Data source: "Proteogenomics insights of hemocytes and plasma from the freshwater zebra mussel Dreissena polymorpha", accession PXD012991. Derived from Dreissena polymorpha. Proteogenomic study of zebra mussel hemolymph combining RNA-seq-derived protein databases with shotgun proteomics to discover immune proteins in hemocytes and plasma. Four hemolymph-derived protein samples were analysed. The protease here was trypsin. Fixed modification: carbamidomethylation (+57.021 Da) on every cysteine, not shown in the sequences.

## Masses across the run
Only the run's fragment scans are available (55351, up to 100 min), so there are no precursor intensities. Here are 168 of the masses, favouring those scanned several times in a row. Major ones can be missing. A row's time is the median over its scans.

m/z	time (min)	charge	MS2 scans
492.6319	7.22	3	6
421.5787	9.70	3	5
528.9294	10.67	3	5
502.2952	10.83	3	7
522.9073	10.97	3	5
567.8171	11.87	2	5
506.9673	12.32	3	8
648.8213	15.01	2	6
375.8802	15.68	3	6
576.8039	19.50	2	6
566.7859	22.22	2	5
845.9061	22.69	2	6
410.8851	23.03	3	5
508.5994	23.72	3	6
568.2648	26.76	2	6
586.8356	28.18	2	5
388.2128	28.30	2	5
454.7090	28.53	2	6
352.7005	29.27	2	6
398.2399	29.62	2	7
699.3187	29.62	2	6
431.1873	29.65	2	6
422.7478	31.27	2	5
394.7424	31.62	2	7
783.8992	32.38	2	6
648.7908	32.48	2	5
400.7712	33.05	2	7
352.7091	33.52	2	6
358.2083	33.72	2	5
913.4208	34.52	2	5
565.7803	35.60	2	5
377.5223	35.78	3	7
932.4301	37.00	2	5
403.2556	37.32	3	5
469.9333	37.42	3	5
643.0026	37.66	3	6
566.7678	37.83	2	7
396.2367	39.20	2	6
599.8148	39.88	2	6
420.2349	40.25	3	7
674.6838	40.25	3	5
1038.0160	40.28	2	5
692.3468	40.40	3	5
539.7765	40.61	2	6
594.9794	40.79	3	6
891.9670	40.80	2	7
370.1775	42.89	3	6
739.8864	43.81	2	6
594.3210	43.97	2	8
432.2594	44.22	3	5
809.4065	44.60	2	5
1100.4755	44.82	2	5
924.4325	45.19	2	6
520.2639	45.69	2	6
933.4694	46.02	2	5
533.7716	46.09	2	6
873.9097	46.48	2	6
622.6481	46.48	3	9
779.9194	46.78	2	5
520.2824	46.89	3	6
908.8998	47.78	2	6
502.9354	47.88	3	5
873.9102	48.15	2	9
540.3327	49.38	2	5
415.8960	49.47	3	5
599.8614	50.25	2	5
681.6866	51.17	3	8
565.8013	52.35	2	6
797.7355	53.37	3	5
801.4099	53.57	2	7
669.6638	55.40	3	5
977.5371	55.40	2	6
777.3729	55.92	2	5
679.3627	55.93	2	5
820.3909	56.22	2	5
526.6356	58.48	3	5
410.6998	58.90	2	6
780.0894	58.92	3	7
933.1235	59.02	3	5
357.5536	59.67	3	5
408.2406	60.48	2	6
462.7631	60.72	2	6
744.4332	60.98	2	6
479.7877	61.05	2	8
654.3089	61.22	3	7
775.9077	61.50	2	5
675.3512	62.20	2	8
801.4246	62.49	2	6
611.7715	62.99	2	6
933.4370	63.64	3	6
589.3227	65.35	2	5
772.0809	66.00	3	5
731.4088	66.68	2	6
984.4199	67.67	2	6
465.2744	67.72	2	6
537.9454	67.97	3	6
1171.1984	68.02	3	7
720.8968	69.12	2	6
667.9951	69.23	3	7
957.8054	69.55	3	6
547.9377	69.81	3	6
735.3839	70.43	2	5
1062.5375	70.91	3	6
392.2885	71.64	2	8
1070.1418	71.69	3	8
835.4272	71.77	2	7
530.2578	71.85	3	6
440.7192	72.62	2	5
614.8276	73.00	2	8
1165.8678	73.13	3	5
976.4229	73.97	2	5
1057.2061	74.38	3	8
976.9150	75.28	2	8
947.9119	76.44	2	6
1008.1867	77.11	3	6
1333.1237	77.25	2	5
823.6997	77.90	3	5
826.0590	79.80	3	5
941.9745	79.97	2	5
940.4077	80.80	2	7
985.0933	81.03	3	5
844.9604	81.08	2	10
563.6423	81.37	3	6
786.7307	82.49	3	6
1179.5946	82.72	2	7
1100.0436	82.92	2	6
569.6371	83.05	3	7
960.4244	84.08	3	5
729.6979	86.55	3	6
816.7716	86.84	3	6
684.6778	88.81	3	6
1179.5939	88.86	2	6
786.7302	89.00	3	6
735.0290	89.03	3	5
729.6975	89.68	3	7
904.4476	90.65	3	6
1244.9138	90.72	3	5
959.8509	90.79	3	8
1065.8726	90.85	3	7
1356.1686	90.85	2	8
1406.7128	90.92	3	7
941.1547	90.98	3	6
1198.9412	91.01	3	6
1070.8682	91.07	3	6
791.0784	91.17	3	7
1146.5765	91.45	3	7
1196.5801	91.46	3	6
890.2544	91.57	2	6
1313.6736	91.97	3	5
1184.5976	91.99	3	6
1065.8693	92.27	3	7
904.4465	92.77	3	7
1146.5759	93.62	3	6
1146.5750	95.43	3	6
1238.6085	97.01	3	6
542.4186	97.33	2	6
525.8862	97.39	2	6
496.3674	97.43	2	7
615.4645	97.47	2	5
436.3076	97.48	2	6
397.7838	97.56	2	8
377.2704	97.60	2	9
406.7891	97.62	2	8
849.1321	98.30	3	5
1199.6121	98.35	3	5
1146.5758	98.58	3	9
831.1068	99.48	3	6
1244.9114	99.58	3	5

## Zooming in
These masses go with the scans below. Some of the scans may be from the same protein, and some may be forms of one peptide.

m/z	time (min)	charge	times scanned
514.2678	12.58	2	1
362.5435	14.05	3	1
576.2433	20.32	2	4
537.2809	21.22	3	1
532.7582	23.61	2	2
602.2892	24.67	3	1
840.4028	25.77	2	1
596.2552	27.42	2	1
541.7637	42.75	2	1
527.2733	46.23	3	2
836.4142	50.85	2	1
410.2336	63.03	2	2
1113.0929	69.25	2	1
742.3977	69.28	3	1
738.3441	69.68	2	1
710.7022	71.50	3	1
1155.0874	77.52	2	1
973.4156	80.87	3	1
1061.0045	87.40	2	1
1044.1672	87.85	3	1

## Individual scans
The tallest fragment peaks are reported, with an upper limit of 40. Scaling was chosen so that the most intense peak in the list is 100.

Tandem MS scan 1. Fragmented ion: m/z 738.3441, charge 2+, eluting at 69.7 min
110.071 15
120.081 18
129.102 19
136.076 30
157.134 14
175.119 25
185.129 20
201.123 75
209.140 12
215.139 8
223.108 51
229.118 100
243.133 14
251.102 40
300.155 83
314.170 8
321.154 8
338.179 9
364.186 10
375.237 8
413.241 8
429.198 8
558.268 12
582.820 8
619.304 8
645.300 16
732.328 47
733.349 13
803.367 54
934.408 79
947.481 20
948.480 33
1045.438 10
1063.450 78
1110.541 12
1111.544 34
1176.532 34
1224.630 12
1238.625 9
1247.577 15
What it could be:
1) DLALEMASSGYYR: near certain
Peak labels: 136.076 [imm Y] | 157.134 [int(LA-CO)] | 175.119 [y1] | 185.129 [int(LA)] | 201.123 [a2] | 215.139 [int(LE-CO)] | 229.118 [b2] | 243.133 [int(LE)] | 300.155 [b3] | 314.170 [int(ALE)] | 321.154 [y2-NH3] | 338.179 [y2] | 413.241 [b4] | 558.268 [y4] | 645.300 [y5] | 732.328 [y6] | 803.367 [y7] | 934.408 [y8] | 1045.438 [y9-H2O] | 1063.450 [y9] | 1176.532 [y10] | 1247.577 [y11]

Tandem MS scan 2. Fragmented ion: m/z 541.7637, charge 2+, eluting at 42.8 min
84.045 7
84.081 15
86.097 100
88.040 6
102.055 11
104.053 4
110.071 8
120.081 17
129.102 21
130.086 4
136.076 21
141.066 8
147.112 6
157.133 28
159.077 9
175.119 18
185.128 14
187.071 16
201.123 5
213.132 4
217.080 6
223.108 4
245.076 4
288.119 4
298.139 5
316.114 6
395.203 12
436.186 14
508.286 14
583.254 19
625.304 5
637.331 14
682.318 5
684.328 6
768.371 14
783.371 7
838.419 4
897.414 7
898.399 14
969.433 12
What it could be:
1) IADTVFCEK: near certain
Peak labels: 84.045 [imm E-H2O] | 84.081 [imm K-NH3] | 86.097 [imm L/I] | 88.040 [imm D] | 102.055 [imm E] | 120.081 [imm F] | 129.102 [y1-H2O] | 130.086 [y1-NH3] | 147.112 [y1] | 157.133 [a2] | 159.077 [int(AD-CO)] | 185.128 [b2] | 187.071 [int(AD)] | 201.123 [int(TV)] | 217.080 [int(DT)] | 288.119 [int(ADT)] | 436.186 [y3] | 583.254 [y4] | 682.318 [y5] | 783.371 [y6] | 898.399 [y7] | 969.433 [y8]

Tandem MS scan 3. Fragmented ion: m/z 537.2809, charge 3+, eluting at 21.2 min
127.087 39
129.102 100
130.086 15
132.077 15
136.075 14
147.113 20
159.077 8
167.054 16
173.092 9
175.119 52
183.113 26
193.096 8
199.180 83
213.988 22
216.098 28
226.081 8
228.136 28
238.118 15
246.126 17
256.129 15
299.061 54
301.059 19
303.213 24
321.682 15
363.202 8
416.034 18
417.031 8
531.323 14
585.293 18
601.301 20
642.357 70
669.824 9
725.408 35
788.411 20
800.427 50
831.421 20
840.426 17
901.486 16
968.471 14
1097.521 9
What it could be:
1) LINTAEQDGHIDRK: near certain
Peak labels: 129.102 [y1-H2O] | 130.086 [y1-NH3] | 147.113 [y1] | 199.180 [a2] | 303.213 [y2] | 363.202 [y6 2+] | 531.323 [y4] | 642.357 [b6] | 725.408 [y6] | 840.426 [y7] | 1097.521 [y9]

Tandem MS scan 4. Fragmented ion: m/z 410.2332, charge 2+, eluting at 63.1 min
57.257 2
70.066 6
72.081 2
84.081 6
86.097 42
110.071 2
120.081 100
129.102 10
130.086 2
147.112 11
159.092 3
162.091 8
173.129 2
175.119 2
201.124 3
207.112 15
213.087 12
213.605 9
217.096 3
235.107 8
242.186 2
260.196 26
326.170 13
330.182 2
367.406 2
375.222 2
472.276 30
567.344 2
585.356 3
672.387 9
What it could be:
1) FSLPDLK: near certain
Peak labels: 70.066 [imm P] | 84.081 [imm K-NH3] | 86.097 [imm L/I] | 120.081 [imm F] | 129.102 [y1-H2O] | 130.086 [y1-NH3] | 147.112 [y1] | 173.129 [int(SL-CO)] | 201.124 [int(SL)] | 207.112 [a2] | 213.087 [int(PD)] | 217.096 [b2-H2O] | 235.107 [b2] | 242.186 [y2-H2O] | 260.196 [y2] | 326.170 [int(LPD)] | 330.182 [b3-H2O] | 375.222 [y3] | 472.276 [y4] | 567.344 [y5-H2O] | 585.356 [y5] | 672.387 [y6]

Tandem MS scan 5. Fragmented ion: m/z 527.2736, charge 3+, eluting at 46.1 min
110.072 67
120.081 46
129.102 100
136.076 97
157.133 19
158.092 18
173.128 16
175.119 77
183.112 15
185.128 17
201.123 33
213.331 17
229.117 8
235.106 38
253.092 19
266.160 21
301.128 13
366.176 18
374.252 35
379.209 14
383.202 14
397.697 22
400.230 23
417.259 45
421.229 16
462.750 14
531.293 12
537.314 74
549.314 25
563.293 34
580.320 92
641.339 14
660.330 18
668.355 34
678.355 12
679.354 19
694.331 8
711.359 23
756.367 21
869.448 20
What it could be:
1) FIRM(+15.99)FIRM(+15.99)FMR: toss-up
2) FIRM(+15.99)FIRMFM(+15.99)R: long shot
Peak labels (top candidate): 120.081 [imm F] | 158.092 [y1-NH3] | 175.119 [y1] | 400.230 [b3-NH3] | 417.259 [b3] | 660.330 [y9 2+] | 694.331 [b5-NH3] | 711.359 [b5] | 756.367 [y5] | 869.448 [y6]

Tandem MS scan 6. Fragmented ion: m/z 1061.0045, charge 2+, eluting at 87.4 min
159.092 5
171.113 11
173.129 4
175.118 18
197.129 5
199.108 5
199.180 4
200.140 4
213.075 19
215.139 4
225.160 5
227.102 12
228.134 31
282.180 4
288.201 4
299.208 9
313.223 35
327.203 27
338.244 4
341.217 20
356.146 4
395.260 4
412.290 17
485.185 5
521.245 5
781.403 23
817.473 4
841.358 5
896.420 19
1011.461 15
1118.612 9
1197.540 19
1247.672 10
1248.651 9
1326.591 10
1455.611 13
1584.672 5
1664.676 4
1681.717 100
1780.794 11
What it could be:
1) GIGIVPEEEWDDFLNTMR: near certain
Peak labels: 159.092 [imm W] | 171.113 [b2] | 175.118 [y1] | 197.129 [int(VP)] | 199.108 [int(PE-CO)] | 200.140 [a3] | 227.102 [int(PE)] | 228.134 [b3] | 313.223 [a4] | 341.217 [b4] | 356.146 [int(PEE)] | 485.185 [int(PEEE)] | 521.245 [y4] | 781.403 [y6] | 841.358 [y13 2+] | 896.420 [y7] | 1011.461 [y8] | 1197.540 [y9] | 1326.591 [y10] | 1455.611 [y11] | 1584.672 [y12] | 1664.676 [y13-NH3] | 1681.717 [y13] | 1780.794 [y14]

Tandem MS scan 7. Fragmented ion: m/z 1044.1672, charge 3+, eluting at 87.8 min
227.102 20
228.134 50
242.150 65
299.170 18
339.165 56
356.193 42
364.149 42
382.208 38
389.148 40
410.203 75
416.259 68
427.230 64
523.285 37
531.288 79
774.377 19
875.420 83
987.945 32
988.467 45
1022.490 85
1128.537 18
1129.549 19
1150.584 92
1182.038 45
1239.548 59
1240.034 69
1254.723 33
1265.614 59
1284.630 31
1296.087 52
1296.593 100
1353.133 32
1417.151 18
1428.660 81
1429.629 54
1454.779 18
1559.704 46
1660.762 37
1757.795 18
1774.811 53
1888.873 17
What it could be:
1) ANIGAILDCLDSLNTMYDKFTQDDIQR: near certain
Peak labels: 228.134 [int(NI)] | 242.150 [int(IQ)] | 299.170 [b3] | 339.165 [b4-NH3] | 356.193 [b4] | 389.148 [int(LDC)] | 410.203 [b5-NH3] | 416.259 [y3] | 427.230 [b5] | 523.285 [b6-NH3] | 531.288 [y4] | 774.377 [y6] | 875.420 [y7] | 1022.490 [y8] | 1128.537 [b20 2+] | 1150.584 [y9] | 1182.038 [y19 2+] | 1239.548 [y20 2+] | 1265.614 [y10] | 1296.087 [y21 2+] | 1296.593 [y21 2+ 13C] | 1428.660 [y11] | 1559.704 [y12] | 1660.762 [y13] | 1757.795 [y14-NH3] | 1774.811 [y14]

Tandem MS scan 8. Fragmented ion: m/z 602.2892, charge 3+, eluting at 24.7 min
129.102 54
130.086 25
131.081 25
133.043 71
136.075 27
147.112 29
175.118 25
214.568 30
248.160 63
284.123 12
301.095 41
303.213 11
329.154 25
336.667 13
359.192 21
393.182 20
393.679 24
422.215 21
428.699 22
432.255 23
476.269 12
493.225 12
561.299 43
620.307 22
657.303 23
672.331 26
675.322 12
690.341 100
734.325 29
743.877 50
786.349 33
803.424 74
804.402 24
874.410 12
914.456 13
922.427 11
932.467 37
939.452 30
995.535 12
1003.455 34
What it could be:
1) ASCPDAAHKDYIVETK: very likely
Peak labels: 129.102 [y1-H2O] | 130.086 [y1-NH3] | 131.081 [a2] | 133.043 [imm C(cam)] | 136.075 [imm Y] | 147.112 [y1] | 248.160 [y2] | 284.123 [int(PDA)] | 301.095 [b3-H2O] | 359.192 [y3-H2O] | 476.269 [y4] | 743.877 [y13 2+] | 995.535 [y8]

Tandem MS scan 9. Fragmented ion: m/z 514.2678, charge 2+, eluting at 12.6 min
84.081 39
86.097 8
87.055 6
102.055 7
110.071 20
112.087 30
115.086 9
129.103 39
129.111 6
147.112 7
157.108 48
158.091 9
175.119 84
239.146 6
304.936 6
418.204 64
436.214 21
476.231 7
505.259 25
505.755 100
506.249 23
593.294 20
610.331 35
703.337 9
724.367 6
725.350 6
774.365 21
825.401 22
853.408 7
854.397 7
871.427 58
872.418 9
What it could be:
1) RPAGLDNER: near certain
Peak labels: 86.097 [imm L/I] | 87.055 [imm N] | 102.055 [imm E] | 112.087 [imm R-NH3] | 129.111 [a1] | 157.108 [y1-H2O] | 158.091 [y1-NH3] | 175.119 [y1] | 418.204 [y3] | 436.214 [y8 2+] | 505.259 [p-H2O 2+] | 505.755 [p-NH3 2+] | 610.331 [b6] | 703.337 [y6] | 724.367 [b7] | 853.408 [b8] | 854.397 [y8-NH3] | 871.427 [y8]

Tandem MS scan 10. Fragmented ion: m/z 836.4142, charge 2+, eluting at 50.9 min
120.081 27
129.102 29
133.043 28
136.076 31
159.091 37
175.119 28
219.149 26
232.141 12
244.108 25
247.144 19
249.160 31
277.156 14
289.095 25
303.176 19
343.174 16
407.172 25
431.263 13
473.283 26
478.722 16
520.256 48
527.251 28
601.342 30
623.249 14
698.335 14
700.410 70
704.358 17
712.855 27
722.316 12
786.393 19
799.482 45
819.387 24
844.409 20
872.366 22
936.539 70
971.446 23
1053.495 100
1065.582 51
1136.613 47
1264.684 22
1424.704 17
What it could be:
1) YIWGVPHDASDVNAK: near certain
Peak labels: 129.102 [y1-H2O] | 136.076 [imm Y] | 159.091 [imm W] | 249.160 [a2] | 277.156 [b2] | 343.174 [int(WGV)] | 431.263 [y4] | 478.722 [y9 2+] | 520.256 [b4] | 527.251 [y10 2+] | 698.335 [y13 2+] | 704.358 [y7] | 819.387 [y8] | 1053.495 [y10]

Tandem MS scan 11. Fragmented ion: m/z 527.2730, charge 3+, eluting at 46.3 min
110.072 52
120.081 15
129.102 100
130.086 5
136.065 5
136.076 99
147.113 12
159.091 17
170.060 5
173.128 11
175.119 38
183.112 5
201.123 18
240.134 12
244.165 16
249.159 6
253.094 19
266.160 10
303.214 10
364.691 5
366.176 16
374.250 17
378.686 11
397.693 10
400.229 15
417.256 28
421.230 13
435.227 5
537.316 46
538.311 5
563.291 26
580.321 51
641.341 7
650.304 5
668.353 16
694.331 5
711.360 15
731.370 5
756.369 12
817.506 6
What it could be:
1) FIRM(+15.99)FIRM(+15.99)FMR: toss-up
2) FIRM(+15.99)FIRMFM(+15.99)R: long shot
Peak labels (top candidate): 120.081 [imm F] | 175.119 [y1] | 378.686 [y5 2+] | 400.229 [b3-NH3] | 417.256 [b3] | 435.227 [y6 2+] | 694.331 [b5-NH3] | 711.360 [b5] | 756.369 [y5]

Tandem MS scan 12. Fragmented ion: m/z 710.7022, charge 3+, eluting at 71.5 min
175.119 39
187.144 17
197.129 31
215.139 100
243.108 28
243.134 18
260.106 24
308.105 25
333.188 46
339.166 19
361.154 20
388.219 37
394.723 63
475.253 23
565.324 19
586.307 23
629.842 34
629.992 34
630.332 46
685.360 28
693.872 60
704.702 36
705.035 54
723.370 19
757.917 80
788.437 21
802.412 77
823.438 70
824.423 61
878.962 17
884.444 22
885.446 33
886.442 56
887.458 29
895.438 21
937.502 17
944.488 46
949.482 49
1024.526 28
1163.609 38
What it could be:
1) EINQMKQEILDAIRDSAR: near certain
Peak labels: 175.119 [y1] | 215.139 [a2] | 243.108 [int(NQ)] | 243.134 [b2] | 260.106 [int(QM)] | 333.188 [y3] | 339.166 [b3-H2O] | 394.723 [y7 2+] | 565.324 [y10 2+] | 586.307 [y5-H2O] | 629.842 [y11 2+] | 629.992 [y16 3+] | 630.332 [y16 3+ 13C] | 685.360 [y12-NH3 2+] | 693.872 [y12 2+] | 704.702 [p-H2O 3+] | 705.035 [p-NH3 3+] | 757.917 [y13 2+] | 788.437 [y7] | 823.438 [y14 2+] | 878.962 [y15-NH3 2+] | 885.446 [y8-H2O] | 886.442 [y8-NH3] | 944.488 [y16 2+]

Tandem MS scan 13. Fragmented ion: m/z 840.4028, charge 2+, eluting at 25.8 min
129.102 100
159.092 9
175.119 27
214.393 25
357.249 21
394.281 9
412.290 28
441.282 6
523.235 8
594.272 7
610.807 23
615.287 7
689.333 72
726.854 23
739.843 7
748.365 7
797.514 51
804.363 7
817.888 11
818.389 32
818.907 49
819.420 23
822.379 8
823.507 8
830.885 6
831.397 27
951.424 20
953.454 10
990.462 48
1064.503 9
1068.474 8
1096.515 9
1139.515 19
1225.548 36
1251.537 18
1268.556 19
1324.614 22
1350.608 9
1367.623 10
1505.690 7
What it could be:
1) TQNDRIFDSQNNAR via the M+1 peak: very likely
Peak labels: 175.119 [y1] | 594.272 [b10-H2O 2+] | 610.807 [y10 2+] | 615.287 [b5] | 689.333 [y6] | 804.363 [y7] | 830.885 [p-H2O 2+] | 831.397 [p-NH3 2+] | 951.424 [y8] | 990.462 [b8] | 1064.503 [y9]

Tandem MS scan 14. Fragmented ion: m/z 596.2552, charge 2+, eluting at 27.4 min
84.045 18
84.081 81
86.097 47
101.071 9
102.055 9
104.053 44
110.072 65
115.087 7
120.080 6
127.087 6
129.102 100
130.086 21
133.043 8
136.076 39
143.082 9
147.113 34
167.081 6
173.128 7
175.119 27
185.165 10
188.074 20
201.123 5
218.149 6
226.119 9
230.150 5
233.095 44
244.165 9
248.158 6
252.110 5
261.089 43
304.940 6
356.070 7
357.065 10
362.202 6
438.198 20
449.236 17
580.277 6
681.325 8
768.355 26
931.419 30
What it could be:
1) MEYSTMSNTK: likely
Peak labels: 84.045 [imm E-H2O] | 84.081 [imm K-NH3] | 102.055 [imm E] | 104.053 [imm M] | 129.102 [y1-H2O] | 130.086 [y1-NH3] | 136.076 [imm Y] | 147.113 [y1] | 230.150 [y2-H2O] | 233.095 [a2] | 248.158 [y2] | 261.089 [b2] | 362.202 [y3] | 449.236 [y4] | 580.277 [y5] | 681.325 [y6] | 768.355 [y7] | 931.419 [y8]

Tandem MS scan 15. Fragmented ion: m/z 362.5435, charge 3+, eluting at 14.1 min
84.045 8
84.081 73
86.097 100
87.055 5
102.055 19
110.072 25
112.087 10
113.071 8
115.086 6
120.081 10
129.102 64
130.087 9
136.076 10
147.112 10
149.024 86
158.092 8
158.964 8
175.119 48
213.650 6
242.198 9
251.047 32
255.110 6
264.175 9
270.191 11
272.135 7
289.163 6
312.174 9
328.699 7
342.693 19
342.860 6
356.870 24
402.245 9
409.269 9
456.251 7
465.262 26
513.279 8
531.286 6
What it could be:
1) RLREELNR: near certain
Peak labels: 84.045 [imm E-H2O] | 86.097 [imm L/I] | 87.055 [imm N] | 102.055 [imm E] | 112.087 [imm R-NH3] | 158.092 [y1-NH3] | 175.119 [y1] | 213.650 [b3 2+] | 242.198 [a2] | 270.191 [b2] | 272.135 [y2-NH3] | 289.163 [y2] | 342.693 [b5 2+] | 356.870 [p-NH3 3+] | 402.245 [y3] | 409.269 [b3-NH3] | 456.251 [b7 2+] | 465.262 [y7 2+] | 513.279 [y4-H2O] | 531.286 [y4]

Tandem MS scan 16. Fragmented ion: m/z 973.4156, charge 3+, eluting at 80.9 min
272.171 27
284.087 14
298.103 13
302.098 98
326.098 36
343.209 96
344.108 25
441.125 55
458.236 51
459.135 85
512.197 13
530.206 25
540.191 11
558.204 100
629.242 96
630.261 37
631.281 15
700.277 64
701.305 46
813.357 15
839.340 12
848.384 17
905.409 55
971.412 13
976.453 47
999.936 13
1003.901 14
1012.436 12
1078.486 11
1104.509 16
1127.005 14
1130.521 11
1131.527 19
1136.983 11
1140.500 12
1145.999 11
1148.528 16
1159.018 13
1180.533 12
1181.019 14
What it could be: unidentified

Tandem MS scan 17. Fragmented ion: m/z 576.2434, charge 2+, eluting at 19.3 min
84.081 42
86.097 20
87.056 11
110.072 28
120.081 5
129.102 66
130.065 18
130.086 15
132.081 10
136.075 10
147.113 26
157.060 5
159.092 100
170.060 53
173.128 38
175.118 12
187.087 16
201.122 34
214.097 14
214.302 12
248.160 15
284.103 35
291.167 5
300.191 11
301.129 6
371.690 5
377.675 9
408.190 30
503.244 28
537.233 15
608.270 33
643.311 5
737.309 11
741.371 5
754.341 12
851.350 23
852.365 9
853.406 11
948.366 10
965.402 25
What it could be:
1) WNNEAECTK: near certain
Peak labels: 84.081 [imm K-NH3] | 87.056 [imm N] | 129.102 [y1-H2O] | 130.086 [y1-NH3] | 147.113 [y1] | 159.092 [imm W] | 248.160 [y2] | 284.103 [b2-NH3] | 301.129 [b2] | 408.190 [y3] | 537.233 [y4] | 608.270 [y5] | 737.309 [y6] | 851.350 [y7] | 948.366 [y8-NH3] | 965.402 [y8]
Another precursor seems to contribute: SIVVHNPDGSK/2 at m/z 576.80, with 201.122 [b2] | 291.167 [y3] | 300.191 [b3] | 503.244 [y5] | 754.341 [y7]

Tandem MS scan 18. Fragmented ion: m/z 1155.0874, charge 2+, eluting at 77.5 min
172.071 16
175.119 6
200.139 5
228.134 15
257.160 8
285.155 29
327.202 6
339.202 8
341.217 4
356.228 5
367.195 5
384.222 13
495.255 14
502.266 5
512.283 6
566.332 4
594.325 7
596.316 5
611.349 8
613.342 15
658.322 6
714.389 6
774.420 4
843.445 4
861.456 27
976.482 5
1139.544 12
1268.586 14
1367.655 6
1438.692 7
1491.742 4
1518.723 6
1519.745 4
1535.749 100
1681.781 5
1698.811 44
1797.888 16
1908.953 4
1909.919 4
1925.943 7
What it could be:
1) GNIVQVYPAVEYDFTPNNLR: near certain
Peak labels: 172.071 [b2] | 175.119 [y1] | 200.139 [int(NI-CO)] | 228.134 [int(NI)] | 257.160 [a3] | 285.155 [b3] | 327.202 [int(NIV)] | 341.217 [int(IVQ)] | 356.228 [a4] | 367.195 [b4-NH3] | 384.222 [b4] | 495.255 [b5-NH3] | 512.283 [b5] | 594.325 [b6-NH3] | 596.316 [y5-NH3] | 611.349 [b6] | 613.342 [y5] | 714.389 [y6] | 774.420 [b7] | 843.445 [y7-H2O] | 861.456 [y7] | 976.482 [y8] | 1139.544 [y9] | 1268.586 [y10] | 1367.655 [y11] | 1438.692 [y12] | 1518.723 [y13-NH3] | 1535.749 [y13] | 1681.781 [y14-NH3] | 1698.811 [y14] | 1797.888 [y15] | 1925.943 [y16]

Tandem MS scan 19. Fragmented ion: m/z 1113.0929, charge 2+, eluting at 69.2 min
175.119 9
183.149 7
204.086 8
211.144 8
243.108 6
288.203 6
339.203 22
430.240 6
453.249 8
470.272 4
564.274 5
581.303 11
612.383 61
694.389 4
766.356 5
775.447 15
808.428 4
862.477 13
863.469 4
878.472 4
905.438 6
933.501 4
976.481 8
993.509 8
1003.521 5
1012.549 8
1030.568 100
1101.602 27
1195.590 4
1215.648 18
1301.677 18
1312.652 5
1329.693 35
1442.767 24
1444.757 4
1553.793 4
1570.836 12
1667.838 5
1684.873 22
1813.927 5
What it could be:
1) TTPLQNQLNNAPASYPGGLLR: near certain
Peak labels: 175.119 [y1] | 183.149 [int(PL-CO)] | 211.144 [int(PL)] | 243.108 [int(QN)] | 288.203 [y2] | 339.203 [int(PLQ)] | 581.303 [int(PLQNQ)] | 612.383 [y6] | 694.389 [int(PLQNQL)] | 775.447 [y7] | 862.477 [y8] | 878.472 [b8-H2O] | 993.509 [b9-NH3] | 1003.521 [y19-NH3 2+] | 1012.549 [y10-H2O] | 1030.568 [y10] | 1101.602 [y11] | 1215.648 [y12] | 1312.652 [y13-NH3] | 1329.693 [y13] | 1442.767 [y14] | 1553.793 [y15-NH3] | 1570.836 [y15] | 1667.838 [y16-NH3] | 1684.873 [y16]

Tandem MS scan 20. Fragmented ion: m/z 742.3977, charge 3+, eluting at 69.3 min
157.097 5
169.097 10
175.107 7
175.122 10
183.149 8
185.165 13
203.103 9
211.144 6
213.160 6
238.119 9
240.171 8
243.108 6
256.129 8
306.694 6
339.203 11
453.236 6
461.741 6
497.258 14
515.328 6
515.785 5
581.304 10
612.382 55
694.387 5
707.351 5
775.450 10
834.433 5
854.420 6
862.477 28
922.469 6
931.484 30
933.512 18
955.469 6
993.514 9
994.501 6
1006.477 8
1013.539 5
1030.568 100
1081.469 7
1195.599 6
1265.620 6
The same neutral mass as scan 19, in a different charge state and at about the same time. Recurring here: scan 19's y1, y6, y7, y8 and y10.
What it could be:
1) TTPLQNQLNNAPASYPGGLLR: very likely
Peak labels: 169.097 [int(AP)] | 175.107 [a2] | 175.122 [y1] | 183.149 [int(PL-CO)] | 203.103 [b2] | 211.144 [int(PL)] | 238.119 [int(PAS-H2O)] | 243.108 [int(QN)] | 256.129 [int(PAS)] | 306.694 [y6 2+] | 339.203 [int(PLQ)] | 515.328 [y5] | 515.785 [y10 2+] | 581.304 [int(PLQNQ)] | 612.382 [y6] | 694.387 [int(PLQNQL)] | 775.450 [y7] | 834.433 [y16-NH3 2+] | 862.477 [y8] | 933.512 [y9] | 993.514 [b9-NH3] | 1013.539 [y10-NH3] | 1030.568 [y10] | 1195.599 [b11]

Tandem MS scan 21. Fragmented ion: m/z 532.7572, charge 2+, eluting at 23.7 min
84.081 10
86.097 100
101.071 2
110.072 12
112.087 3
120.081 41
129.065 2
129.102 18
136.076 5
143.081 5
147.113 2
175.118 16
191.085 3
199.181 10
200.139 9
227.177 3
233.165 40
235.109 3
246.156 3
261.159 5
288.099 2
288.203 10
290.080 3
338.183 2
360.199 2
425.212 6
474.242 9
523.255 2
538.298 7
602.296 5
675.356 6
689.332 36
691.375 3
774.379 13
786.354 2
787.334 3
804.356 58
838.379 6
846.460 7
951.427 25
What it could be:
1) IFDSQNNAR: very likely
Peak labels: 86.097 [imm L/I] | 101.071 [imm Q] | 112.087 [imm R-NH3] | 120.081 [imm F] | 175.118 [y1] | 233.165 [a2] | 246.156 [y2] | 261.159 [b2] | 360.199 [y3] | 474.242 [y4] | 602.296 [y5] | 689.332 [y6] | 786.354 [y7-H2O] | 787.334 [y7-NH3] | 804.356 [y7] | 951.427 [y8]

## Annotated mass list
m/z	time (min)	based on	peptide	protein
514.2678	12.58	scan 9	RPAGLDNER	Protein DD3-3 (A0A9D4MAC3)
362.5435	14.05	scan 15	RLREELNR	V-type proton ATPase subunit C (A0A9D4S624)
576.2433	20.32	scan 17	WNNEAECTK	Protein DD3-3 (A0A9D4MAC3)
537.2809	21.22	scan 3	LINTAEQDGHIDRK	Thiaminase-2/PQQC domain-containing protein (A0A9D4GP05)
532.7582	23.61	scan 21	IFDSQNNAR	Protein DD3-3 (A0A9D4MAC3)
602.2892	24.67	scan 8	ASCPDAAHKDYIVETK	Protein DD3-3 (A0A9D4MAC3)
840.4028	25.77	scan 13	TQNDRIFDSQNNAR via the M+1 peak	Protein DD3-3 (A0A9D4MAC3)
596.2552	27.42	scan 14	MEYSTMSNTK (uncertain)	-
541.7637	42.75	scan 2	IADTVFCEK	acid phosphatase (A0A9D4CAV0)
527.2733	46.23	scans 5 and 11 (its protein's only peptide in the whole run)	FIRM(+15.99)FIRM(+15.99)FMR (site uncertain)	Uncharacterized protein (A0A9D4LNX6) (rests on one peptide)
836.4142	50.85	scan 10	YIWGVPHDASDVNAK	Protein DD3-3 (A0A9D4MAC3)
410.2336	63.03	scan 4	FSLPDLK	V-type proton ATPase subunit C (A0A9D4S624)
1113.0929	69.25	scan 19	TTPLQNQLNNAPASYPGGLLR	Protein DD3-3 (A0A9D4MAC3)
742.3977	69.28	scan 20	TTPLQNQLNNAPASYPGGLLR	Protein DD3-3 (A0A9D4MAC3)
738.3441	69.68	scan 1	DLALEMASSGYYR	Protein DD3-3 (A0A9D4MAC3)
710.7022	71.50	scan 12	EINQMKQEILDAIRDSAR	VASP tetramerisation domain-containing protein (A0A9D4KW75)
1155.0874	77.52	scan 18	GNIVQVYPAVEYDFTPNNLR	Protein DD3-3 (A0A9D4MAC3)
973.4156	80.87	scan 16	unassigned	-
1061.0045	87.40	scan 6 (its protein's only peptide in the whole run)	GIGIVPEEEWDDFLNTMR	tRNA (cytosine(34)-C(5))-methyltransferase (A0A9D4IE16) (rests on one peptide)
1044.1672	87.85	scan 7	ANIGAILDCLDSLNTMYDKFTQDDIQR	Exocyst complex component 2 (A0A9D4EEP1)

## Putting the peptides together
- Scans 1, 8, 9, 10, 13, 17, 18, 19, 20 and 21: 9 peptides of Protein DD3-3 (DPMN_035789, A0A9D4MAC3). These scans cover residues 138-151, 380-388, 422-436, 556-564, 575-594, 676-688 and 693-729 of its 757 residues.
- Scans 4 and 15: 2 peptides of V-type proton ATPase subunit C (DPMN_015319, A0A9D4S624). These scans cover residues 38-44 and 330-337 of its 387 residues.